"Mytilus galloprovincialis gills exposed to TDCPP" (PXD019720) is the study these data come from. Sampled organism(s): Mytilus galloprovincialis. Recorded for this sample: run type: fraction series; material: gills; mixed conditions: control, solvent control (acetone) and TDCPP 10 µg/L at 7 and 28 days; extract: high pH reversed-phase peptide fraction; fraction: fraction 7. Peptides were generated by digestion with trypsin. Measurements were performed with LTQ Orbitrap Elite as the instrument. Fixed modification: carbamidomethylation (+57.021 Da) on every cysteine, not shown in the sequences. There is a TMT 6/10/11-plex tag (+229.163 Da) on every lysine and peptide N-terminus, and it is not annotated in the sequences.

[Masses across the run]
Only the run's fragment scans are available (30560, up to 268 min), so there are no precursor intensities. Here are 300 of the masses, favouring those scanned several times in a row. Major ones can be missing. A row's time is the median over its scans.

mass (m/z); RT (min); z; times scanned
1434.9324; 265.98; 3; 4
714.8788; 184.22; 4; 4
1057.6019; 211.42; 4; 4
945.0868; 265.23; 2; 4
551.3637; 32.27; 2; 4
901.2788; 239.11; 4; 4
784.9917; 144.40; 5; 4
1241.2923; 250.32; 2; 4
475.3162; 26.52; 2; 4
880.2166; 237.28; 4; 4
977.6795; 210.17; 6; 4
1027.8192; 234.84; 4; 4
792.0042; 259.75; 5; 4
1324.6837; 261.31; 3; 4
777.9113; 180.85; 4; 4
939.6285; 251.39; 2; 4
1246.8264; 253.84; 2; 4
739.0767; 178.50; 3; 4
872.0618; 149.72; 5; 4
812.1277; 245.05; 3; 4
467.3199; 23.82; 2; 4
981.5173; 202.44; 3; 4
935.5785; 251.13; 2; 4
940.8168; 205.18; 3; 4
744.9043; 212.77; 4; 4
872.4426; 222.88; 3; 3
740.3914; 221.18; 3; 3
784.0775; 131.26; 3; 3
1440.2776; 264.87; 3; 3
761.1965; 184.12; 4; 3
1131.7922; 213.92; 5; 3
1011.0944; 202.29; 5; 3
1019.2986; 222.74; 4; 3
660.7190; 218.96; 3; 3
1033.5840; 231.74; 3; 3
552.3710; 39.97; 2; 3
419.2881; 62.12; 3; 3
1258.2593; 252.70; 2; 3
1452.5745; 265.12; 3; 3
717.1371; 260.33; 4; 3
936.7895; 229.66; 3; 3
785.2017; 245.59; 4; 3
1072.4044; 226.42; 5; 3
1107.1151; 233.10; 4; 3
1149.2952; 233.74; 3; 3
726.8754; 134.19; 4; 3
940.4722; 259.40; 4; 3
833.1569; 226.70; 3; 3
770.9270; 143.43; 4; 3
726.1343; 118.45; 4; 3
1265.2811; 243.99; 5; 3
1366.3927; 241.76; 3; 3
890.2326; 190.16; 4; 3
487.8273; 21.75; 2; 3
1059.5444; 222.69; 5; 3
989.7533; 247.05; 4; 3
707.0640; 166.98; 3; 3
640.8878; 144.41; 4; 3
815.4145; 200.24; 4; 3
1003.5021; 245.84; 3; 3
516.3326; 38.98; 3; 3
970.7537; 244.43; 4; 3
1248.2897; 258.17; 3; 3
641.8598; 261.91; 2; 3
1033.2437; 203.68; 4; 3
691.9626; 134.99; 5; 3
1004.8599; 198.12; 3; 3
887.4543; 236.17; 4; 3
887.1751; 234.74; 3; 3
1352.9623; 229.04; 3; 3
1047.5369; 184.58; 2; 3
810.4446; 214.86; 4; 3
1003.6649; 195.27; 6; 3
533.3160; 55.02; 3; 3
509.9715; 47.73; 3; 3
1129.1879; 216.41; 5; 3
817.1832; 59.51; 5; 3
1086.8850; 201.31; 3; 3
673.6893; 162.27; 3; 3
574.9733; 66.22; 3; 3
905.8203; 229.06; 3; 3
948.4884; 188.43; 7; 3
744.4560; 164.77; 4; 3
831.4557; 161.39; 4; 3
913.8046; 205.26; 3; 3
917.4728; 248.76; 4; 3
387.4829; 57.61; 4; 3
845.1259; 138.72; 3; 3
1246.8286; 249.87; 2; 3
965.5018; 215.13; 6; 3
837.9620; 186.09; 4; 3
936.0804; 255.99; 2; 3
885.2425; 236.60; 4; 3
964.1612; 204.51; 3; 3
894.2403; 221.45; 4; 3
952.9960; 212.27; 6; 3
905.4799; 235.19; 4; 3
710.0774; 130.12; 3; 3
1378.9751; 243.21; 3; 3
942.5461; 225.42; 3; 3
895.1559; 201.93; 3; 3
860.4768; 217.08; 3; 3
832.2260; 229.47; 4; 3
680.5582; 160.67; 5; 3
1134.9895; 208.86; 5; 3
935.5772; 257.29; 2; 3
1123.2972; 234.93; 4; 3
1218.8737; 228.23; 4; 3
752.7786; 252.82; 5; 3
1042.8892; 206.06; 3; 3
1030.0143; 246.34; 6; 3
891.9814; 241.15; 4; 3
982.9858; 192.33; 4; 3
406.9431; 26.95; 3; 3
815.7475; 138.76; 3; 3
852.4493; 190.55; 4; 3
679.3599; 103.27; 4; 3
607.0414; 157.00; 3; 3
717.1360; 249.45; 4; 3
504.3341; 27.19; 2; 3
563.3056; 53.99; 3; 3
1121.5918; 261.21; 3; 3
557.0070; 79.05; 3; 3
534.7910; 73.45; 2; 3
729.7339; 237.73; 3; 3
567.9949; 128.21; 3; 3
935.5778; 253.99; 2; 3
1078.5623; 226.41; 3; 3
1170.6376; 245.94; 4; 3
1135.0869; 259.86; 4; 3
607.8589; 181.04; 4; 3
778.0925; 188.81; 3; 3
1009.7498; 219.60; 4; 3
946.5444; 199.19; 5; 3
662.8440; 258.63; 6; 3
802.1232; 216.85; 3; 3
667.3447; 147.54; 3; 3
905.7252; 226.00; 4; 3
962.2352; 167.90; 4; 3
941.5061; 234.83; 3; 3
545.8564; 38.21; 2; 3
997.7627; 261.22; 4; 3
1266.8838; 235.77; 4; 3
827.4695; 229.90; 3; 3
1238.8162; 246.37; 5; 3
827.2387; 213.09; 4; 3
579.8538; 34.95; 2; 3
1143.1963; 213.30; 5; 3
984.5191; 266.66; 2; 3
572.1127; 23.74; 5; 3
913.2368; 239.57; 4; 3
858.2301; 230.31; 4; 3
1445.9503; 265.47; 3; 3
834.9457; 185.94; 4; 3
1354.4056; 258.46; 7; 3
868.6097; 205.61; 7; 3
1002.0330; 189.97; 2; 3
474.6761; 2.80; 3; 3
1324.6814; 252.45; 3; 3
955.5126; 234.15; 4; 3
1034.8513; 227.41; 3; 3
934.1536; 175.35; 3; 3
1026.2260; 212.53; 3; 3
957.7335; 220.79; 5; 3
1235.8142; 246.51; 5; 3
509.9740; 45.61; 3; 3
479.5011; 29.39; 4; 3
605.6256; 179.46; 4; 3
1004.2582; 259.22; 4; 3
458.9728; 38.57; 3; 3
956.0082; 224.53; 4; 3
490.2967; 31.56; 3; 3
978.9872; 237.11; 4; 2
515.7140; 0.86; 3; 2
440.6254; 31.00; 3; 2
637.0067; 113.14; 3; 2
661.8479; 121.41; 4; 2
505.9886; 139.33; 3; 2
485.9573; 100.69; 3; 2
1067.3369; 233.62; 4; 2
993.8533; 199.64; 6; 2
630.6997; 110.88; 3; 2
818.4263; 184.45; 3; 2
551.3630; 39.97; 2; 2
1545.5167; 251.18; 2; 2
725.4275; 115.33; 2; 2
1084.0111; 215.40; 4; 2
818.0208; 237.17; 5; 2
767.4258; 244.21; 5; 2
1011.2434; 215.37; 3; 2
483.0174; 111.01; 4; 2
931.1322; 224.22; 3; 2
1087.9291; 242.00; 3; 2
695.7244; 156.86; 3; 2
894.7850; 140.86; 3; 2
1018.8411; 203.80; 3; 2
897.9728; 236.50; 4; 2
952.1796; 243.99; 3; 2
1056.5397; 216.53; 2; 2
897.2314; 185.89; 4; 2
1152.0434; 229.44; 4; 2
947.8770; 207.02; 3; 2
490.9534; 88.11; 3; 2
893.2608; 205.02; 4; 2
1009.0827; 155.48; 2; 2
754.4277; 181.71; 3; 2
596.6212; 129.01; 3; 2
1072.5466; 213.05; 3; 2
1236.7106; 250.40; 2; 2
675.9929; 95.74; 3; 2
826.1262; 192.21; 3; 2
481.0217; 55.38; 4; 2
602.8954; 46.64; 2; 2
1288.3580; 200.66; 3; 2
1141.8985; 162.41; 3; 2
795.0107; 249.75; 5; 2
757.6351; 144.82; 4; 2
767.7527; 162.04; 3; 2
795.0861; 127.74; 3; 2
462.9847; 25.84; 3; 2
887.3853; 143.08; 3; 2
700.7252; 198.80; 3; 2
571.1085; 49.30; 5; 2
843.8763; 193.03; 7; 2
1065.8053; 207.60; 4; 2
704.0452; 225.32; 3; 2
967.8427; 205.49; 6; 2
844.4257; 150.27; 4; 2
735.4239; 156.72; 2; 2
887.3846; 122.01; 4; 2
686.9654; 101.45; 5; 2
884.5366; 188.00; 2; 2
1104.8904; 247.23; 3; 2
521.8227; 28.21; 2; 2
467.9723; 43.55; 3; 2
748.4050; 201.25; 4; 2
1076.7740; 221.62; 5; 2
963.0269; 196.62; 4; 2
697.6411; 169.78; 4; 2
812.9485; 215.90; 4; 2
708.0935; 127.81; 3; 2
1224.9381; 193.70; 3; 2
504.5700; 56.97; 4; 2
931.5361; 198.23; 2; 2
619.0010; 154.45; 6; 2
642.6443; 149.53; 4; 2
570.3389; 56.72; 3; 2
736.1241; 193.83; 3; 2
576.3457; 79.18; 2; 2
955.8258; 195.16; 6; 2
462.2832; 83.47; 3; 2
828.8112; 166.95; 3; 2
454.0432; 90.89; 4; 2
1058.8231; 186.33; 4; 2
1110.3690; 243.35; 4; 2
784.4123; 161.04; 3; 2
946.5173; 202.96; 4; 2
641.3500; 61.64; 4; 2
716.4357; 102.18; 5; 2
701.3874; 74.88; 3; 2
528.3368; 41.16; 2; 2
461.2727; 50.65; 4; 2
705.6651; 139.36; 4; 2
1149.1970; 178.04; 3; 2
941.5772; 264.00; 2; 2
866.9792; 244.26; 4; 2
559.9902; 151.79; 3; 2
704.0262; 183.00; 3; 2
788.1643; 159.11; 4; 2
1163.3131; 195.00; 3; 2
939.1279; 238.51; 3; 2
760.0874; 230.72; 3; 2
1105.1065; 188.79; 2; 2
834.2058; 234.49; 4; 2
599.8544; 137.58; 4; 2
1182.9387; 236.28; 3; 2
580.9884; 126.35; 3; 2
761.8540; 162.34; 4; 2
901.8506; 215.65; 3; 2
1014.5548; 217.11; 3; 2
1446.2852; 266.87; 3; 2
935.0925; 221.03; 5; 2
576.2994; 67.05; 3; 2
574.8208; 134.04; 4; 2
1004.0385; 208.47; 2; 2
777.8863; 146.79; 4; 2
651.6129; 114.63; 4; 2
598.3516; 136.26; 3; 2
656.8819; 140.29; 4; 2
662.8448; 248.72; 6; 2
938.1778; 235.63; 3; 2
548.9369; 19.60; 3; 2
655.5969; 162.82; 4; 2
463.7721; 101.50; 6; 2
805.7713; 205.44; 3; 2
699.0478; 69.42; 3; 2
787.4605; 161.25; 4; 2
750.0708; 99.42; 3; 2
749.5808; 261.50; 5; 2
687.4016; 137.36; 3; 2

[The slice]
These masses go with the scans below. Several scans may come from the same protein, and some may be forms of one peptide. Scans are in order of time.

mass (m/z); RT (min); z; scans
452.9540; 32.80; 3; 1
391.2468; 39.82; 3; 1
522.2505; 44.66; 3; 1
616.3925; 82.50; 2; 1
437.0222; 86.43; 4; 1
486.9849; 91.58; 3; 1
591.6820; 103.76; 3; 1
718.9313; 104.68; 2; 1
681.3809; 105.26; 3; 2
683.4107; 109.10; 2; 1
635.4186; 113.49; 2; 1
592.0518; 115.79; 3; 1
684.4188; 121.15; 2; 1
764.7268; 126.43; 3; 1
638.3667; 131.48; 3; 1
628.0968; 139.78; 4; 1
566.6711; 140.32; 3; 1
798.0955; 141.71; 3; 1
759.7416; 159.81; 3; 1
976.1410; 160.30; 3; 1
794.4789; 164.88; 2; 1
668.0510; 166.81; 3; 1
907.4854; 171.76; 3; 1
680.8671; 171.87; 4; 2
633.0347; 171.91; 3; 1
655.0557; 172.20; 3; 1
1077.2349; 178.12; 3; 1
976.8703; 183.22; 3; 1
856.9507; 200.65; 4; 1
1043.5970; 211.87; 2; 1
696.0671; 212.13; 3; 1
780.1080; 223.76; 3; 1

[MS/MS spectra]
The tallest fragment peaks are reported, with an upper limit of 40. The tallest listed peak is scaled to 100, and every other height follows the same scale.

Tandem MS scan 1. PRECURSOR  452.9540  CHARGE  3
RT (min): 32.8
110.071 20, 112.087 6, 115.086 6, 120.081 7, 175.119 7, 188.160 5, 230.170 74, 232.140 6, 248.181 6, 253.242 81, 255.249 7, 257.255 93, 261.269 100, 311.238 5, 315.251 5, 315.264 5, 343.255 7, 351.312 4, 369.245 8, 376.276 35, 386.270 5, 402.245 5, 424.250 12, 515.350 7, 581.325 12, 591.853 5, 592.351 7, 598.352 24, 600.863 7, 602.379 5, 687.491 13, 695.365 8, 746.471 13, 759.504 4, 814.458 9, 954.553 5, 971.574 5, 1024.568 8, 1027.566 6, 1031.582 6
Plausible peptides: {"RPDNLRK": 0.90}
Protein: a variant or close relative of VWFA domain-containing protein (MGAL_10B053114, A0A8B6EJF4)
Annotated peaks:
376.276	y1
759.504	y4
386.270	b1
598.352	b3
515.350	y2-NH3
954.553	y6-NH3
581.325	b3-NH3
695.365	b4-NH3
112.087	R-NH3 immonium
230.170	whole tag

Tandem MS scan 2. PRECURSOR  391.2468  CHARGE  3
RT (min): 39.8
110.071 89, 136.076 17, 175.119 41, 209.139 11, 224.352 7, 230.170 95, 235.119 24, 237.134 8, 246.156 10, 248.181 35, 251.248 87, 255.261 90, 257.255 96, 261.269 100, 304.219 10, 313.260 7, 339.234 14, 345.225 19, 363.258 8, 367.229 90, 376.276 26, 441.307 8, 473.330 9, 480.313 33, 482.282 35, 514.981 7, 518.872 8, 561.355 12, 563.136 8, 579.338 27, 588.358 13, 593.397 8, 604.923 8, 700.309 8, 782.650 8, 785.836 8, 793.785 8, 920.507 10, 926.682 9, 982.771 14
Plausible peptides: {"HILPHVAR": 0.99}
Protein: ER-derived vesicles protein (MGAL_10B086862, A0A8B6DHY5)
Annotated peaks:
175.119	y1
246.156	y2
345.225	y3
482.282	y4
579.338	y5
367.229	b1
480.313	b2
593.397	b3
339.234	a1
110.071	H immonium
230.170	whole tag

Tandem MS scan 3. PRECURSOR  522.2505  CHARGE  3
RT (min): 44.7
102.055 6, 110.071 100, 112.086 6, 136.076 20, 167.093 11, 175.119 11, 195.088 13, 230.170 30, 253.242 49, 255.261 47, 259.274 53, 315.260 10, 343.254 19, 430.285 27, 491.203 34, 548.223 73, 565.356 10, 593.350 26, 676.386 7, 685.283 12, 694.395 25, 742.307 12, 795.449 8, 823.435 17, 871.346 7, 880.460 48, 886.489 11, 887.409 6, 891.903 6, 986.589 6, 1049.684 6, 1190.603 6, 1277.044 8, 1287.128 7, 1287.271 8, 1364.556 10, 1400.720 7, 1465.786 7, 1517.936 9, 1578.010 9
Plausible peptides: {"ISYTEGHGS[-18.0106]SCR": 0.45, "ISYTEGHGSS[-18.0106]CR": 0.45}
Protein: Link domain-containing protein (MGAL_10B058414, A0A8B6BRW7)
Annotated peaks, taking the likeliest candidate:
175.119	y1
491.203	y4
548.223	y5
685.283	y6
742.307	y7
871.346	y8
343.254	b1
430.285	b2
593.350	b3
694.395	b4
823.435	b5
880.460	b6
676.386	b4-H2O
315.260	a1
565.356	a3
795.449	a5
167.093	internal GH-CO
195.088	internal GH
102.055	E immonium
110.071	H immonium
112.086	R-NH3 immonium
136.076	Y immonium
230.170	whole tag

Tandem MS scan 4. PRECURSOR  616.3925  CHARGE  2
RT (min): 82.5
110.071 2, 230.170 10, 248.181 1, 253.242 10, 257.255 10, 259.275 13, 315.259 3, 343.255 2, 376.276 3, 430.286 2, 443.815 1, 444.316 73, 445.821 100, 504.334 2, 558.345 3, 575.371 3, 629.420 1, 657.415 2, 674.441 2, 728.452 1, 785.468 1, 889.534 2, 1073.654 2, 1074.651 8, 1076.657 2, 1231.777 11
Plausible peptides: {"LSQVAGAK": 0.90}
Protein: Mitochondria-eating protein C-terminal domain-containing protein (MGAL_10B009600, A0A8B6EX44)
Annotated peaks:
376.276	y1
504.334	y3
575.371	y4
674.441	y5
889.534	y7
343.255	b1
430.286	b2
558.345	b3
657.415	b4
728.452	b5
785.468	b6
315.259	a1
629.420	a4
1231.777	p
230.170	whole tag

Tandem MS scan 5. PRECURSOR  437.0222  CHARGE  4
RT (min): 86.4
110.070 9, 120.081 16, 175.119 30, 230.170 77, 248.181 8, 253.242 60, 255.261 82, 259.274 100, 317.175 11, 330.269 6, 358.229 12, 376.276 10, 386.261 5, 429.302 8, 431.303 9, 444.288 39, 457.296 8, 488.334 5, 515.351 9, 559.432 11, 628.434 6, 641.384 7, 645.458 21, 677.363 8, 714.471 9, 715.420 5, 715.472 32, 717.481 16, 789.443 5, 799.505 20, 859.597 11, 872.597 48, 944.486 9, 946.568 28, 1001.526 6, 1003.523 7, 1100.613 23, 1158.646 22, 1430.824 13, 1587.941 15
Plausible peptides: {"KPDWDLKR": 0.98}
Protein: Coiled-coil domain-containing protein 12 (MGAL_10B030166, A0A8B6DAY7)
Annotated peaks:
175.119	y1
645.458	y3
946.568	y5
1158.646	y7
799.505	b3
1100.613	b5
515.351	y2-NH3
628.434	y3-NH3
559.432	a1
230.170	whole tag

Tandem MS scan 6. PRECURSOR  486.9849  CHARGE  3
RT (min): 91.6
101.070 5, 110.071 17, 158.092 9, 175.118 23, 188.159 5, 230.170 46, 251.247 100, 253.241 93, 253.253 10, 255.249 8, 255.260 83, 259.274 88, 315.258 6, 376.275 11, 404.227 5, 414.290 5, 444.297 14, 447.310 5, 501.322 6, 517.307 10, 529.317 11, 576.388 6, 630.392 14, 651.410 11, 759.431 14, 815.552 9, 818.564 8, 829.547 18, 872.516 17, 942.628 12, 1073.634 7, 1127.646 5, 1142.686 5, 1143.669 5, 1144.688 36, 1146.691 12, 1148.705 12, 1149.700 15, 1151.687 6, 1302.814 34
Plausible peptides: {"KIEILQTR": 0.99}
Protein: ODAD1 central coiled coil region domain-containing protein (MGAL_10B011298, A0A8B6CX54)
Annotated peaks:
175.118	y1
404.227	y3
517.307	y4
630.392	y5
759.431	y6
872.516	y7
829.547	b3
942.628	b4
158.092	y1-NH3
101.070	Q immonium
230.170	whole tag

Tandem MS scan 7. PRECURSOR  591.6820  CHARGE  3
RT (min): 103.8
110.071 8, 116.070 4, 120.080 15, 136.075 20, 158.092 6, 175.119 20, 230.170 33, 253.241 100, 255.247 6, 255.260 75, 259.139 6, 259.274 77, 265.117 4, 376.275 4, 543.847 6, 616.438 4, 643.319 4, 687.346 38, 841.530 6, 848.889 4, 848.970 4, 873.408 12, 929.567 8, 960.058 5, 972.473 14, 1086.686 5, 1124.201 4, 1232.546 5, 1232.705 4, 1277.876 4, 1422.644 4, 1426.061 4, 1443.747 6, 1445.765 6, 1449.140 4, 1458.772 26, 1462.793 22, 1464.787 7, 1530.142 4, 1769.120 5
Plausible peptides: {"TKIVADTFYTR": 0.85}
Protein: Sperm microtubule inner protein 1 C-terminal domain-containing protein (MGAL_10B024071, A0A8B6G6D6)
Annotated peaks:
175.119	y1
687.346	y5
873.408	y7
972.473	y8
1086.686	b6
543.847	b6 2+
158.092	y1-NH3
259.139	y2-NH3
120.080	F immonium
136.075	Y immonium
230.170	whole tag

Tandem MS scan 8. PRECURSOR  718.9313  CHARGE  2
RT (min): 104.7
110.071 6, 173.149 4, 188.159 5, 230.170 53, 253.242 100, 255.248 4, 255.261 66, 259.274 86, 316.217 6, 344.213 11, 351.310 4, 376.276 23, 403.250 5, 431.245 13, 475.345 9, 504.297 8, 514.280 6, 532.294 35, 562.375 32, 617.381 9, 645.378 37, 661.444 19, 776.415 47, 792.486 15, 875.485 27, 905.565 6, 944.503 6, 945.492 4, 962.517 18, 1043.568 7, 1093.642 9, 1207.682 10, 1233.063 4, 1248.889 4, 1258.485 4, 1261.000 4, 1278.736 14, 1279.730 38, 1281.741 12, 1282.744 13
Plausible peptides: {"NSTIMVSVK": 0.99}
Protein: ODAD1 central coiled coil region domain-containing protein (MGAL_10B011298, A0A8B6CX54)
Annotated peaks:
376.276	y1
475.345	y2
562.375	y3
661.444	y4
792.486	y5
905.565	y6
1093.642	y8
344.213	b1
431.245	b2
532.294	b3
645.378	b4
776.415	b5
875.485	b6
962.517	b7
514.280	b3-H2O
944.503	b7-H2O
945.492	b7-NH3
1043.568	b8-H2O
316.217	a1
403.250	a2
504.297	a3
617.381	a4
230.170	whole tag

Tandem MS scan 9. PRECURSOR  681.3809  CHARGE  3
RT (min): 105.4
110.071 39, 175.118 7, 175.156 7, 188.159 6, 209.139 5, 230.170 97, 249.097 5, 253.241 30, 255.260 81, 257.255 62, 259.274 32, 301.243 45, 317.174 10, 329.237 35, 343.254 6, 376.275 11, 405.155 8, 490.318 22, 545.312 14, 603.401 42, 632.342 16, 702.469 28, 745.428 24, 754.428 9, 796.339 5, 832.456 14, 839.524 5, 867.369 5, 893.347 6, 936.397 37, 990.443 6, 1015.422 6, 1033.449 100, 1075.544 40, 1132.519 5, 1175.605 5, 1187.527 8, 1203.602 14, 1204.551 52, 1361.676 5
Plausible peptides: {"LSDSLSQDQHVINK": 0.99}
Protein: ODAD1 central coiled coil region domain-containing protein (MGAL_10B011298, A0A8B6CX54)
Annotated peaks:
376.275	y1
490.318	y2
603.401	y3
702.469	y4
839.524	y5
343.254	b1
545.312	b3
632.342	b4
745.428	b5
832.456	b6
1075.544	b8
1203.602	b9
1175.605	a9
110.071	H immonium
230.170	whole tag

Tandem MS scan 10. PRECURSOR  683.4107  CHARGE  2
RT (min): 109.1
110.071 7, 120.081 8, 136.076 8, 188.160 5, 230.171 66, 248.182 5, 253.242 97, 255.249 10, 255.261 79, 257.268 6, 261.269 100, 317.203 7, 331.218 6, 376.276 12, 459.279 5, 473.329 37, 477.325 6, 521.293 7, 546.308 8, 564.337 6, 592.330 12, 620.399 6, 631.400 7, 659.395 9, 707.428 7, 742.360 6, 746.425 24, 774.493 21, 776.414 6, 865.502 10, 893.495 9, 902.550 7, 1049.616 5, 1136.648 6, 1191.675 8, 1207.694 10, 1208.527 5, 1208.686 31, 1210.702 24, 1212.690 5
Plausible peptides: {"TQSLSFPK": 0.99}
Protein: Uncharacterized protein (MGAL_10B001231, A0A8B6GDL8)
Annotated peaks:
376.276	y1
473.329	y2
620.399	y3
707.428	y4
331.218	b1
459.279	b2
546.308	b3
659.395	b4
746.425	b5
893.495	b6
631.400	a4
865.502	a6
120.081	F immonium
230.171	whole tag

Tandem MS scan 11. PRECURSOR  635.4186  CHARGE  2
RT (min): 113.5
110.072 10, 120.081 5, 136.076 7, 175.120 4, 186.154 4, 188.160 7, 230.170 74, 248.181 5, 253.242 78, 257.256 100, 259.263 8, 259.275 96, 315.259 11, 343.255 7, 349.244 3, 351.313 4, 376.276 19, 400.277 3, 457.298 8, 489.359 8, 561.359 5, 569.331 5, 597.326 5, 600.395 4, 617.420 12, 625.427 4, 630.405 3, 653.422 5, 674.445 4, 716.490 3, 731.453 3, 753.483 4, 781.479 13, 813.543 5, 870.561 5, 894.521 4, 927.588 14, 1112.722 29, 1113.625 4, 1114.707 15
Plausible peptides: {"LGGPVQLK": 0.99}
Protein: Synaptotagmin-like mitochondrial and lipid-binding domain-containing protein (MGAL_10B032649, A0A8B6E906)
Annotated peaks:
376.276	y1
489.359	y2
617.420	y3
716.490	y4
813.543	y5
870.561	y6
927.588	y7
343.255	b1
400.277	b2
457.298	b3
653.422	b5
781.479	b6
600.395	y3-NH3
315.259	a1
625.427	a5
753.483	a6
230.170	whole tag

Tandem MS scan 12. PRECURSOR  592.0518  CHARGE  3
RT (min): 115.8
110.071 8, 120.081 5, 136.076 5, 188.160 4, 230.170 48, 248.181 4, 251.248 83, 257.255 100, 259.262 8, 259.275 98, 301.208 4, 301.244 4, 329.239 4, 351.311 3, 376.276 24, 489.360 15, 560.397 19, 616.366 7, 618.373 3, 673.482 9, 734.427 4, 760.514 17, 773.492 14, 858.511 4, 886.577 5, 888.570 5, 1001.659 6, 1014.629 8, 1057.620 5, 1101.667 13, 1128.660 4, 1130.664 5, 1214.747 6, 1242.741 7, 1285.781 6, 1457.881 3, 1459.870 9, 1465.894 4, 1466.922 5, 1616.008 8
Plausible peptides: {"AKDLQSLALK": 0.99}
Protein: Purine nucleoside phosphorylase (MGAL_10B042013, A0A8B6BZ66)
Annotated peaks:
376.276	y1
489.360	y2
560.397	y3
673.482	y4
760.514	y5
888.570	y6
1001.659	y7
301.208	b1
773.492	b3
886.577	b4
1014.629	b5
1101.667	b6
1214.747	b7
1285.781	b8
230.170	whole tag

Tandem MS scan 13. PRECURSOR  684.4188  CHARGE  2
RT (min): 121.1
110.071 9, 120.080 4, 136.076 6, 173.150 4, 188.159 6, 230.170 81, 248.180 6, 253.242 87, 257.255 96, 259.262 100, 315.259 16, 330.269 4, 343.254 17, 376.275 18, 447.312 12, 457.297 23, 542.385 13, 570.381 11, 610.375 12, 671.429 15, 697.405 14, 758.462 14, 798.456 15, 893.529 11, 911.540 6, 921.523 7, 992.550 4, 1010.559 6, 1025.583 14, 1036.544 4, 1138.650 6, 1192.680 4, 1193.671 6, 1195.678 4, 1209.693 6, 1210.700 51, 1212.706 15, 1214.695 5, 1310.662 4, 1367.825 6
Plausible peptides: {"LNLTSYAK": 0.99}
Protein: Doublecortin domain-containing protein (MGAL_10B029054, A0A8B6DSZ8)
Annotated peaks:
376.275	y1
447.312	y2
610.375	y3
697.405	y4
798.456	y5
911.540	y6
1025.583	y7
343.254	b1
457.297	b2
570.381	b3
671.429	b4
758.462	b5
921.523	b6
893.529	y6-H2O
315.259	a1
542.385	a3
1367.825	p
136.076	Y immonium
230.170	whole tag

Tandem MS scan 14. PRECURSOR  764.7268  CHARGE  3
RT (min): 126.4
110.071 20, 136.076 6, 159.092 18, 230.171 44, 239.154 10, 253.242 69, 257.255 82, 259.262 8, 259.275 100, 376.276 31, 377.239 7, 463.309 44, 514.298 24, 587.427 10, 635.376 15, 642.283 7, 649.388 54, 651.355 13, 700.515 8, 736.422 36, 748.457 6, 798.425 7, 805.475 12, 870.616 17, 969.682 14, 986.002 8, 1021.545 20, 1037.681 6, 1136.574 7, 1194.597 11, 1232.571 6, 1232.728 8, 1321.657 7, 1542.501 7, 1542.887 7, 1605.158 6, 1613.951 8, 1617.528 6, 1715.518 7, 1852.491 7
Plausible peptides: {"FHHFFGDDNPITCVK": 0.99}
Protein: Ribose-phosphate pyrophosphokinase (MGAL_10B001490, A0A8B6F652)
Annotated peaks:
376.276	y1
635.376	y3
736.422	y4
377.239	b1
514.298	b2
651.355	b3
798.425	b4
1232.571	b8
110.071	H immonium
230.171	whole tag

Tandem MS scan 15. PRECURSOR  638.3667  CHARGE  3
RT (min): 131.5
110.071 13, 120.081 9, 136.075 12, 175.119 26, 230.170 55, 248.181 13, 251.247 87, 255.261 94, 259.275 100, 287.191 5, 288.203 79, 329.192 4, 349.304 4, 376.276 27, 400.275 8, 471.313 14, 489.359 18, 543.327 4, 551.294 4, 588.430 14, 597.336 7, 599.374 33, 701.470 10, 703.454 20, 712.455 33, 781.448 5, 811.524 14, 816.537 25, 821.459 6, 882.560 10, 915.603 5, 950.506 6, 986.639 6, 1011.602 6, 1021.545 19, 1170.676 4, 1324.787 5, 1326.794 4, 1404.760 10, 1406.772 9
Plausible peptides: {"GLAQLVAEM[+15.9949]RPVDLR": 0.98}
Protein: Sperm microtubule inner protein 1 C-terminal domain-containing protein (MGAL_10B024071, A0A8B6G6D6)
Annotated peaks:
175.119	y1
288.203	y2
287.191	b1
400.275	b2
471.313	b3
599.374	b4
712.455	b5
811.524	b6
882.560	b7
1011.602	b8
230.170	whole tag
Probable second peptide in the scan: KNPQAVLDVLK, charge 3, m/z 638.08; its peaks: y1 376.276, y2 489.359, y3 588.430, b2 701.470, y4 703.454, y5 816.537, y6 915.603, y7 986.639

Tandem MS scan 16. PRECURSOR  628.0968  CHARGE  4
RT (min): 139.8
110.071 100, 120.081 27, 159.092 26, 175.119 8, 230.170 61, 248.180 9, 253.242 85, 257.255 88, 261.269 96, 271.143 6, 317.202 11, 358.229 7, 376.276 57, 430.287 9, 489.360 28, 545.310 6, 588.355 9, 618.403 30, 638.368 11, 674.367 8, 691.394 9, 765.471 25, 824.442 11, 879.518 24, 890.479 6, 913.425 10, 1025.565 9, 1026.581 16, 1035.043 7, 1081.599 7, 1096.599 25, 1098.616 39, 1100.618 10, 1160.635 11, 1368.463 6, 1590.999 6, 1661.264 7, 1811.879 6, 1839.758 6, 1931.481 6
Plausible peptides: {"QMKDQAWHFNFEIK": 0.99}
Protein: Erythrocyte membrane protein band 4.1 (MGAL_10B051816, A0A8B6ENJ2)
Annotated peaks:
376.276	y1
489.360	y2
618.403	y3
765.471	y4
879.518	y5
1026.581	y6
674.367	y12 3+
358.229	b1
545.310	b5 2+
110.071	H immonium
120.081	F immonium
159.092	W immonium
230.170	whole tag

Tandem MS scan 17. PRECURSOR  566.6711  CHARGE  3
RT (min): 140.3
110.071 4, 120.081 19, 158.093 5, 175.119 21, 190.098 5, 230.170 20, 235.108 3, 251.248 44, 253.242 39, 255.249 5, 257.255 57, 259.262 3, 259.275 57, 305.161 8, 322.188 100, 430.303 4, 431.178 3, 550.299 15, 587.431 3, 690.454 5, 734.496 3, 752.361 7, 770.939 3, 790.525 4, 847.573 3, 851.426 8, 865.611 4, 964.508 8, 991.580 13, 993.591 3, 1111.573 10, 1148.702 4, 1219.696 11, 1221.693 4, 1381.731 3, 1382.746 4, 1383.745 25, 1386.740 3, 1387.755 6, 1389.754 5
Plausible peptides: {"KFLVSDIDFR": 0.99}
Protein: Link domain-containing protein (MGAL_10B058414, A0A8B6BRW7)
Annotated peaks:
175.119	y1
322.188	y2
550.299	y4
752.361	y6
851.426	y7
964.508	y8
1111.573	y9
587.431	b1
734.496	b2
847.573	b3
1148.702	b6
158.093	y1-NH3
305.161	y2-NH3
431.178	internal SDID
120.081	F immonium
230.170	whole tag

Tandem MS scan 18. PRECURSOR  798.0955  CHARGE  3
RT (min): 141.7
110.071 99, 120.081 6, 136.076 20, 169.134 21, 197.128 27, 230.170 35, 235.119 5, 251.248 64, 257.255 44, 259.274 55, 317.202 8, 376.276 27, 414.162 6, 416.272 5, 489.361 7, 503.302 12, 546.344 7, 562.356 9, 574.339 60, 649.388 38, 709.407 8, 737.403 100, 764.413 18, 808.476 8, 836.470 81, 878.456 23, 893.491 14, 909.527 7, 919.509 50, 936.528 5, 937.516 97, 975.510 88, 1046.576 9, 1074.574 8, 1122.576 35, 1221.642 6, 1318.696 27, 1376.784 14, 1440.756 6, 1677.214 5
Plausible peptides: {"SVSAYVTHPVFPNDSWK": 0.99}
Protein: Ribose-phosphate pyrophosphokinase (MGAL_10B001490, A0A8B6F652)
Annotated peaks:
376.276	y1
562.356	y2
649.388	y3
764.413	y4
878.456	y5
975.510	y6
1122.576	y7
1221.642	y8
1318.696	y9
317.202	b1
416.272	b2
503.302	b3
574.339	b4
737.403	b5
836.470	b6
937.516	b7
1074.574	b8
919.509	b7-H2O
546.344	a4
709.407	a5
808.476	a6
909.527	a7
1046.576	a8
169.134	internal PV-CO
197.128	internal PV
235.119	internal HP
414.162	internal PNDS
110.071	H immonium
120.081	F immonium
136.076	Y immonium
230.170	whole tag

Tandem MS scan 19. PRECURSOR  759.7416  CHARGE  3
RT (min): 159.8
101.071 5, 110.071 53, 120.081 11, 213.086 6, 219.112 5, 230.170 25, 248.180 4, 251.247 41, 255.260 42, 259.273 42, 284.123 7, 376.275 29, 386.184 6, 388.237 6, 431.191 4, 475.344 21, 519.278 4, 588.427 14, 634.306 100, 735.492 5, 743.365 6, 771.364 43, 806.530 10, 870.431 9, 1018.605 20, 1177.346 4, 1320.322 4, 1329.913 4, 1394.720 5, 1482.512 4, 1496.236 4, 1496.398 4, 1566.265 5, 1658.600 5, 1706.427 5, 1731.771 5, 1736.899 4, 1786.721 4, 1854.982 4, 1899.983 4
Plausible peptides: {"ASMDHVQFNPDAFLVK": 0.99}
Protein: Uncharacterized protein (MGAL_10B001231, A0A8B6GDL8)
Annotated peaks:
376.275	y1
475.344	y2
588.427	y3
735.492	y4
806.530	y5
1018.605	y7
388.237	b2
519.278	b3
634.306	b4
771.364	b5
386.184	b5 2+
870.431	b6
743.365	a5
213.086	internal PD
219.112	internal AF
284.123	internal PDA
431.191	internal PDAF
101.071	Q immonium
110.071	H immonium
120.081	F immonium
230.170	whole tag

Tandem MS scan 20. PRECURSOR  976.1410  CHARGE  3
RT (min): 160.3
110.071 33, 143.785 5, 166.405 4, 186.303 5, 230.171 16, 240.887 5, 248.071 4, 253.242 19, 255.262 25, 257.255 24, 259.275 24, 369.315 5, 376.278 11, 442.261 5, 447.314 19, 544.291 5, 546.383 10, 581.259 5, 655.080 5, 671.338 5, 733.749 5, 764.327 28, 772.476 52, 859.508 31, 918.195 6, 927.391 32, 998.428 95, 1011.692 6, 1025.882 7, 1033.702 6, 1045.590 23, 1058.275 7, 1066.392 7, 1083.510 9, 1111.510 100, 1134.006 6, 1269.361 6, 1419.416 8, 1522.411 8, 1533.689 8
Plausible peptides: {"VCCDYALHSCVTWWSPEVAK": 0.99}
Protein: dihydropyrimidinase (MGAL_10B083983, A0A8B6H9E3)
Annotated peaks:
376.278	y1
447.314	y2
546.383	y3
772.476	y5
859.508	y6
1045.590	y7
764.327	b4
927.391	b5
998.428	b6
1111.510	b7
248.071	internal SC
110.071	H immonium
230.171	whole tag

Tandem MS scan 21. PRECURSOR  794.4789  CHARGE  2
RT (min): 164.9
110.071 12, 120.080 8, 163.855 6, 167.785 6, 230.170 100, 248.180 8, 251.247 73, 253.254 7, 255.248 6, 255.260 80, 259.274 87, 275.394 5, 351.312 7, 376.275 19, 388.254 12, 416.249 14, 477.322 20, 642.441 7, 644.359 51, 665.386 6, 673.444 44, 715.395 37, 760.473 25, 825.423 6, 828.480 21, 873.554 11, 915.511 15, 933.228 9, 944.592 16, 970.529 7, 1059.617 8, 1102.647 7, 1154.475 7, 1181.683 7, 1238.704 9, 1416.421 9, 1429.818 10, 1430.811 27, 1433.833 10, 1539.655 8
Plausible peptides: {"WIDALSPVTK": 0.99}
Protein: Neuronal guanine nucleotide exchange factor (MGAL_10B087462, A0A8B6H6B5)
Annotated peaks:
376.275	y1
477.322	y2
673.444	y4
760.473	y5
873.554	y6
944.592	y7
1059.617	y8
416.249	b1
644.359	b3
715.395	b4
828.480	b5
915.511	b6
388.254	a1
230.170	whole tag

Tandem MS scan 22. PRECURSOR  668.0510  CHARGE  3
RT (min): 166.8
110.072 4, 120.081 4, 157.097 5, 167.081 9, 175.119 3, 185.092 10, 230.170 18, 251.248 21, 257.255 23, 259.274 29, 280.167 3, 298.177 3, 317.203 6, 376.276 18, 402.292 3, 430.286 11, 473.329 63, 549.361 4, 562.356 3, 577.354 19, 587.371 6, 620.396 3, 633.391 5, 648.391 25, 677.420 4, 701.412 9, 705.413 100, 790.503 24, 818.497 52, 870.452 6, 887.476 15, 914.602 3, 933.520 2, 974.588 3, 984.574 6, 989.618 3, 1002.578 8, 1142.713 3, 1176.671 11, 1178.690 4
Plausible peptides: {"SLFAGLPSIGENNPK": 0.99}
Protein: ER-derived vesicles protein (MGAL_10B086862, A0A8B6DHY5)
Annotated peaks:
376.276	y1
473.329	y2
587.371	y3
701.412	y4
887.476	y6
317.203	b1
430.286	b2
577.354	b3
648.391	b4
705.413	b5
818.497	b6
1002.578	b8
870.452	y6-NH3
984.574	b8-H2O
402.292	a2
549.361	a3
620.396	a4
677.420	a5
790.503	a6
974.588	a8
157.097	internal PS-CO
167.081	internal PS-H2O
185.092	internal PS
280.167	internal LPS-H2O
298.177	internal LPS
120.081	F immonium
230.170	whole tag

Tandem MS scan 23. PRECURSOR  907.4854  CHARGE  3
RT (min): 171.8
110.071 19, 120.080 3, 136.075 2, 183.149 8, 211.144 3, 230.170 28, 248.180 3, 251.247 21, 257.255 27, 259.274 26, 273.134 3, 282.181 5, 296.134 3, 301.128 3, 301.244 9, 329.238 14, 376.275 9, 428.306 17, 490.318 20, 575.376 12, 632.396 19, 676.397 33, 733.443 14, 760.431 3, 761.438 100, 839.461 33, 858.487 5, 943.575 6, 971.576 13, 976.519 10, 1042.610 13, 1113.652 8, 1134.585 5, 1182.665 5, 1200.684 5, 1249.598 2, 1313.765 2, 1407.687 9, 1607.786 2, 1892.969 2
Plausible peptides: {"VVFGEPIAASLGTDGTHYWNK": 0.99}
Protein: dihydropyrimidinase (MGAL_10B083983, A0A8B6H9E3)
Annotated peaks:
376.275	y1
490.318	y2
676.397	y3
839.461	y4
976.519	y5
1134.585	y7
1407.687	y10
1607.786	y12
329.238	b1
428.306	b2
575.376	b3
632.396	b4
761.438	b5
858.487	b6
971.576	b7
1042.610	b8
1113.652	b9
1200.684	b10
1313.765	b11
1182.665	b10-H2O
301.244	a1
733.443	a5
943.575	a7
183.149	internal PI-CO
211.144	internal PI
273.134	internal HY-CO
282.181	internal PIA
296.134	internal GTH
301.128	internal HY
110.071	H immonium
120.080	F immonium
136.075	Y immonium
230.170	whole tag

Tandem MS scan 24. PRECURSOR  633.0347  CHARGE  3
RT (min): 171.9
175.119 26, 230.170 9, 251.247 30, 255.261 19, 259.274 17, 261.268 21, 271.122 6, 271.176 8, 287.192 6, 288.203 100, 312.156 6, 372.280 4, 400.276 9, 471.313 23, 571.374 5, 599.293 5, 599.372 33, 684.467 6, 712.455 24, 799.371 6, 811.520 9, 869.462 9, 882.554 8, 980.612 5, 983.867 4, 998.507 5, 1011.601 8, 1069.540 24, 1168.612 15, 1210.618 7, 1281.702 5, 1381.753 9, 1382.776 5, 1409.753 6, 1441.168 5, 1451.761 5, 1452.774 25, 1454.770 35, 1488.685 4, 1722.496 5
Compared with scan 15, the neutral mass is about 16.00 Da lighter. The peaks in common include that scan's b3, b4, b5, b6, b7, b8, y1 and y2.
Plausible peptides: {"GLAQLVAEMRPVDLR": 0.99}
Protein: Sperm microtubule inner protein 1 C-terminal domain-containing protein (MGAL_10B024071, A0A8B6G6D6)
Annotated peaks:
175.119	y1
288.203	y2
287.192	b1
400.276	b2
471.313	b3
599.372	b4
712.455	b5
811.520	b6
882.554	b7
1011.601	b8
271.176	y2-NH3
869.462	y7-NH3
998.507	y8-NH3
1069.540	y9-NH3
1168.612	y10-NH3
1409.753	y12-NH3
372.280	a2
571.374	a4
312.156	internal PVD
230.170	whole tag

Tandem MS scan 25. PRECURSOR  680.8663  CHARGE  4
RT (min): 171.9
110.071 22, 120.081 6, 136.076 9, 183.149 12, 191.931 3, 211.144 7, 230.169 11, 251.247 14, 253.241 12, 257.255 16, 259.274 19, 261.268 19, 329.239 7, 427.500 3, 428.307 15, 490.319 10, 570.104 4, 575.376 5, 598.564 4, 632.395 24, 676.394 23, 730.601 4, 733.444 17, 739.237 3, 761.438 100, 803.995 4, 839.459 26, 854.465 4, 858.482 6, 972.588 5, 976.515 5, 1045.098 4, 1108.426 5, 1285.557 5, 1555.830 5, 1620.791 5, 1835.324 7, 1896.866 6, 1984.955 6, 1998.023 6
Same neutral mass as scan 23, at another charge and at about the same time. Recurring here: scan 23's b3, b4, b5, b6, y2, y3, y4 and y5.
Plausible peptides: {"VVFGEPIAASLGTDGTHYWNK": 0.99}
Protein: dihydropyrimidinase (MGAL_10B083983, A0A8B6H9E3)
Annotated peaks:
490.319	y2
676.394	y3
839.459	y4
976.515	y5
329.239	b1
428.307	b2
575.376	b3
632.395	b4
761.438	b5
858.482	b6
733.444	a5
183.149	internal PI-CO
211.144	internal PI
110.071	H immonium
120.081	F immonium
136.076	Y immonium
230.169	whole tag

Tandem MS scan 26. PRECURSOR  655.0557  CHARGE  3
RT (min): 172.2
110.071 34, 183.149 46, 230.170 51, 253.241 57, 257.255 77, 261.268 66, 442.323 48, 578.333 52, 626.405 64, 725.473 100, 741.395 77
Plausible peptides: {"VLPSVLSSPIYDSK": 0.90}
Protein: Nuclear factor NF-kappa-B p105 subunit (MGAL_10B094144, A0A8B6CIP6)
Annotated peaks:
578.333	y3
741.395	y4
442.323	b2
626.405	b4
725.473	b5
230.170	whole tag

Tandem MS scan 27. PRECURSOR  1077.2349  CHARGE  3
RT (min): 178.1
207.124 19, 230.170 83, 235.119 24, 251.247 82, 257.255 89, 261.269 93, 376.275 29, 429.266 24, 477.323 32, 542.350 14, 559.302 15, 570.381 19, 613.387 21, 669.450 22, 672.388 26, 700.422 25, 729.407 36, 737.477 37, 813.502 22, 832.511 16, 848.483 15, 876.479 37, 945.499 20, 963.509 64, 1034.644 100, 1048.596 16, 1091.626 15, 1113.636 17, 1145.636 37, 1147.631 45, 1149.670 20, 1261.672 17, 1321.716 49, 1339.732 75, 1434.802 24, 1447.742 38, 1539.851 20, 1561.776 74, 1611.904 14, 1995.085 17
Plausible peptides: {"GNTGLGFSIAGGADNPHIGDDPSIFITK": 0.99}
Protein: Disks large protein 1 (MGAL_10B041582, A0A8B6ENN7)
Annotated peaks:
376.275	y1
477.323	y2
737.477	y4
1034.644	y7
1149.670	y8
1321.716	y10
1434.802	y11
559.302	b4
672.388	b5
729.407	b6
876.479	b7
963.509	b8
1147.631	b10
1261.672	b12
1447.742	b14
1561.776	b15
945.499	b8-H2O
848.483	a7
207.124	internal PH-CO
235.119	internal PH
230.170	whole tag
Probable second peptide in the scan: AQLASLPETLQNQLLQR, charge 2, m/z 1076.62; its peaks: b2 429.266, b3 542.350, b4 613.387, b5 700.422, b6 813.502, y9 1113.636, y11 1339.732, y13 1539.851

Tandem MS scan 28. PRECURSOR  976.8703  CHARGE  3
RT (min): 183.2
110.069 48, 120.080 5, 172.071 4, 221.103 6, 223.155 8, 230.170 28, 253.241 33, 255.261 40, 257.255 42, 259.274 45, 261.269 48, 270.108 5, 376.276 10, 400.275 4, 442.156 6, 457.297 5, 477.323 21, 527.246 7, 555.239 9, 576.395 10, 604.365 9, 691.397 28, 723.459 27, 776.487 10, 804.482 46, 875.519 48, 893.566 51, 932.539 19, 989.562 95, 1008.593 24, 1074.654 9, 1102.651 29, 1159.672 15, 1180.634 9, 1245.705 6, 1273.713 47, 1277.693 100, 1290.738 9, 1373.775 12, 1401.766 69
Plausible peptides: {"GLGFSIAGGIGNQHIPGDN[+0.9840]GIFVTK": 0.99}
Protein: Disks large protein 1 (MGAL_10B041582, A0A8B6ENN7)
Annotated peaks:
376.276	y1
477.323	y2
576.395	y3
723.459	y4
893.566	y6
1008.593	y7
1180.634	y9
1277.693	y10
400.275	b2
457.297	b3
604.365	b4
691.397	b5
804.482	b6
875.519	b7
932.539	b8
989.562	b9
1102.651	b10
1159.672	b11
1273.713	b12
1401.766	b13
776.487	a6
1074.654	a10
1373.775	a13
172.071	internal GN
270.108	internal PGD
442.156	internal PGDN[+0.9840]G
555.239	internal PGDN[+0.9840]GI
110.069	H immonium
120.080	F immonium
230.170	whole tag

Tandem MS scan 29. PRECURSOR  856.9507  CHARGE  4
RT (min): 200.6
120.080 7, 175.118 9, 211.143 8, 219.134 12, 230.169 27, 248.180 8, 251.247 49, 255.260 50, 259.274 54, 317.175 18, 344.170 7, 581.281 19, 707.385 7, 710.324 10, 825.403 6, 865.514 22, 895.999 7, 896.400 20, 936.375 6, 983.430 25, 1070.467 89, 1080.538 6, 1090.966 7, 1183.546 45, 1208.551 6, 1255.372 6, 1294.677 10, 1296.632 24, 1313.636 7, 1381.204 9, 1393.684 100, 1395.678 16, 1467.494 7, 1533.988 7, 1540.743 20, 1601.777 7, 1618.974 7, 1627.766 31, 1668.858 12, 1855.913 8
Plausible peptides: {"YKDSPEDKFSFPLLSSWEYGWR": 0.99}
Protein: Sperm microtubule inner protein 1 C-terminal domain-containing protein (MGAL_10B024071, A0A8B6G6D6)
Annotated peaks:
175.118	y1
581.281	y4
710.324	y5
896.400	y6
983.430	y7
1070.467	y8
1183.546	y9
1296.632	y10
1393.684	y11
1540.743	y12
865.514	b3
344.170	y2-NH3
211.143	internal PL
707.385	internal DKFS
120.080	F immonium
230.169	whole tag

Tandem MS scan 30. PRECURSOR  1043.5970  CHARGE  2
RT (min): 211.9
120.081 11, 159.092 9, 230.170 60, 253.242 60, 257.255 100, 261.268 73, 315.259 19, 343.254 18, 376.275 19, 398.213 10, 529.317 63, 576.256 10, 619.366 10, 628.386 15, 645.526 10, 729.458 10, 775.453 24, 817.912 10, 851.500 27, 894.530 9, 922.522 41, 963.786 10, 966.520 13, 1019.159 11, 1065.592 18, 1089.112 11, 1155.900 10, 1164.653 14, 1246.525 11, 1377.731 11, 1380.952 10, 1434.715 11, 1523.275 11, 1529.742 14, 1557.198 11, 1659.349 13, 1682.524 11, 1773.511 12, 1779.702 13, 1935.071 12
Plausible peptides: {"IADVFFVVDTSSSLK": 0.99}
Protein: VWFA domain-containing protein (MGAL_10B053114, A0A8B6EJF4)
Annotated peaks:
376.275	y1
851.500	y6
966.520	y7
1065.592	y8
1164.653	y9
343.254	b1
529.317	b3
628.386	b4
775.453	b5
922.522	b6
315.259	a1
894.530	a6
120.081	F immonium
230.170	whole tag

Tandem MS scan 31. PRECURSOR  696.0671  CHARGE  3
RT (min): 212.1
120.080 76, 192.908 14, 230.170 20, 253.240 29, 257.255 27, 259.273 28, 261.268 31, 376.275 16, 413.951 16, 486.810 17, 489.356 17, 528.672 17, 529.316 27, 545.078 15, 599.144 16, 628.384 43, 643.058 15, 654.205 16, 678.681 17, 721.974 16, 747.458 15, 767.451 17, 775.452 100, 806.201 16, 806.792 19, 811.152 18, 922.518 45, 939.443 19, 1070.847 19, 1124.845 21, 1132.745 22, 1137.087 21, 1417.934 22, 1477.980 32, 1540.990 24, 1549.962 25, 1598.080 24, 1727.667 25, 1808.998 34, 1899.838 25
The same neutral mass as scan 30, in a different charge state and at about the same time. Recurring here: that scan's b3, b4, b5, b6 and y1.
Plausible peptides: {"IADVFFVVDTSSSLK": 0.90}
Protein: VWFA domain-containing protein (MGAL_10B053114, A0A8B6EJF4)
Annotated peaks:
376.275	y1
489.356	y2
529.316	b3
628.384	b4
775.452	b5
922.518	b6
747.458	a5
120.080	F immonium
230.170	whole tag

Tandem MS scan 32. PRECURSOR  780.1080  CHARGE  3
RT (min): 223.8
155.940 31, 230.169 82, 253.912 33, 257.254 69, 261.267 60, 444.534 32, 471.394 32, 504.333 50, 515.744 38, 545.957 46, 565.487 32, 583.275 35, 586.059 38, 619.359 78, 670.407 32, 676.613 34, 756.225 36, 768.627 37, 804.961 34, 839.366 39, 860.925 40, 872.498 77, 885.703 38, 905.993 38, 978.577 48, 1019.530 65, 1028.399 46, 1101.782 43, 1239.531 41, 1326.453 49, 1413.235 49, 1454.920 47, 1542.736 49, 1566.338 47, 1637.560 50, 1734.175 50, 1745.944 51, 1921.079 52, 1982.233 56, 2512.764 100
Plausible peptides: {"AALAGGTTM[+15.9949]IIDFVLDQK": 0.90}
Protein: dihydropyrimidinase (MGAL_10B083983, A0A8B6H9E3)
Annotated peaks:
504.333	y2
619.359	y3
978.577	y6
670.407	b6
872.498	b8
1019.530	b9
230.169	whole tag

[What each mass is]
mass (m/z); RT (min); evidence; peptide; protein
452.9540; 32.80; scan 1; RPDNLRK; a variant or close relative of VWFA domain-containing protein (A0A8B6EJF4)
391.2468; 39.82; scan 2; HILPHVAR; ER-derived vesicles protein (A0A8B6DHY5)
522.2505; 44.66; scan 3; ISYTEGHGS[-18.0106]SCR (site uncertain); Link domain-containing protein (A0A8B6BRW7)
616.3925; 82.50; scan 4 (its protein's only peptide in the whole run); LSQVAGAK; Mitochondria-eating protein C-terminal domain-containing protein (A0A8B6EX44) (rests on one peptide)
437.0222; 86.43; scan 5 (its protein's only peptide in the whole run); KPDWDLKR; Coiled-coil domain-containing protein 12 (A0A8B6DAY7) (rests on one peptide)
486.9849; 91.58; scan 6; KIEILQTR; ODAD1 central coiled coil region domain-containing protein (A0A8B6CX54)
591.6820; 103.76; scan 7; TKIVADTFYTR; Sperm microtubule inner protein 1 C-terminal domain-containing protein (A0A8B6G6D6)
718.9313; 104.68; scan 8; NSTIMVSVK; ODAD1 central coiled coil region domain-containing protein (A0A8B6CX54)
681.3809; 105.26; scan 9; LSDSLSQDQHVINK; ODAD1 central coiled coil region domain-containing protein (A0A8B6CX54)
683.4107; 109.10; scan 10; TQSLSFPK; Uncharacterized protein (A0A8B6GDL8)
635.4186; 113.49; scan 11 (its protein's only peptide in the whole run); LGGPVQLK; Synaptotagmin-like mitochondrial and lipid-binding domain-containing protein (A0A8B6E906) (rests on one peptide)
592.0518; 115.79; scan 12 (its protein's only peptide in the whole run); AKDLQSLALK; Purine nucleoside phosphorylase (A0A8B6BZ66) (rests on one peptide)
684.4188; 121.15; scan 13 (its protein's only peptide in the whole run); LNLTSYAK; Doublecortin domain-containing protein (A0A8B6DSZ8) (rests on one peptide)
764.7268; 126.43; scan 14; FHHFFGDDNPITCVK; Ribose-phosphate pyrophosphokinase (A0A8B6F652)
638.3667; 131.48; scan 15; GLAQLVAEM[+15.9949]RPVDLR; Sperm microtubule inner protein 1 C-terminal domain-containing protein (A0A8B6G6D6)
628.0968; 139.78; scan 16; QMKDQAWHFNFEIK; Erythrocyte membrane protein band 4.1 (A0A8B6ENJ2)
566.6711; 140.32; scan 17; KFLVSDIDFR; Link domain-containing protein (A0A8B6BRW7)
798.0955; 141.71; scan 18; SVSAYVTHPVFPNDSWK; Ribose-phosphate pyrophosphokinase (A0A8B6F652)
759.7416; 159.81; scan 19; ASMDHVQFNPDAFLVK; Uncharacterized protein (A0A8B6GDL8)
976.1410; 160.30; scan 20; VCCDYALHSCVTWWSPEVAK; dihydropyrimidinase (A0A8B6H9E3)
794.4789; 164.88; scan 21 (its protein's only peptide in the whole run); WIDALSPVTK; Neuronal guanine nucleotide exchange factor (A0A8B6H6B5) (rests on one peptide)
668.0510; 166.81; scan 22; SLFAGLPSIGENNPK; ER-derived vesicles protein (A0A8B6DHY5)
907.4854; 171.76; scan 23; VVFGEPIAASLGTDGTHYWNK; dihydropyrimidinase (A0A8B6H9E3)
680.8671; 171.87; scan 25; VVFGEPIAASLGTDGTHYWNK; dihydropyrimidinase (A0A8B6H9E3)
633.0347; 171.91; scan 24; GLAQLVAEMRPVDLR; Sperm microtubule inner protein 1 C-terminal domain-containing protein (A0A8B6G6D6)
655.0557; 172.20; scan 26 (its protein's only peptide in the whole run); VLPSVLSSPIYDSK; Nuclear factor NF-kappa-B p105 subunit (A0A8B6CIP6) (rests on one peptide)
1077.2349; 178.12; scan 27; GNTGLGFSIAGGADNPHIGDDPSIFITK; Disks large protein 1 (A0A8B6ENN7)
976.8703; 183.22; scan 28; GLGFSIAGGIGNQHIPGDN[+0.9840]GIFVTK; Disks large protein 1 (A0A8B6ENN7)
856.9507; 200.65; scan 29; YKDSPEDKFSFPLLSSWEYGWR; Sperm microtubule inner protein 1 C-terminal domain-containing protein (A0A8B6G6D6)
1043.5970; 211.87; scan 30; IADVFFVVDTSSSLK; VWFA domain-containing protein (A0A8B6EJF4)
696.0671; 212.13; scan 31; IADVFFVVDTSSSLK; VWFA domain-containing protein (A0A8B6EJF4)
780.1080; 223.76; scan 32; AALAGGTTM[+15.9949]IIDFVLDQK; dihydropyrimidinase (A0A8B6H9E3)

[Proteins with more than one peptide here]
- Scans 1, 30 and 31: 2 peptides of VWFA domain-containing protein (MGAL_10B053114, A0A8B6EJF4) or of its close relatives.
- Scans 2 and 22: 2 peptides of ER-derived vesicles protein (MGAL_10B086862, A0A8B6DHY5). These scans cover residues 24-31 and 141-155 of its 270 residues.
- Scans 3 and 17: 2 peptides of Link domain-containing protein (MGAL_10B058414, A0A8B6BRW7). These scans cover residues 352-361 and 846-857 of its 1078 residues.
- Scans 6, 8 and 9: 3 peptides of ODAD1 central coiled coil region domain-containing protein (MGAL_10B011298, A0A8B6CX54). These scans cover residues 63-76, 124-131 and 403-411 of its 566 residues.
- Scans 7, 15, 24 and 29: 3 peptides of Sperm microtubule inner protein 1 C-terminal domain-containing protein (MGAL_10B024071, A0A8B6G6D6). These scans cover residues 95-109, 133-154 and 172-182 of its 193 residues.
- Scans 10 and 19: 2 peptides of Uncharacterized protein (MGAL_10B001231, A0A8B6GDL8). These scans cover residues 240-247 and 320-335 of its 356 residues.
- Scans 14 and 18: 2 peptides of Ribose-phosphate pyrophosphokinase (MGAL_10B001490, A0A8B6F652). These scans cover residues 224-238 and 288-304 of its 333 residues.
- Scans 20, 23, 25 and 32: 3 peptides of dihydropyrimidinase (MGAL_10B083983, A0A8B6H9E3). These scans cover residues 139-156, 175-194 and 317-337 of its 622 residues.
- Scans 27 and 28: 2 peptides of Disks large protein 1 (MGAL_10B041582, A0A8B6ENN7). These scans cover residues 93-120 and 191-215 of its 791 residues.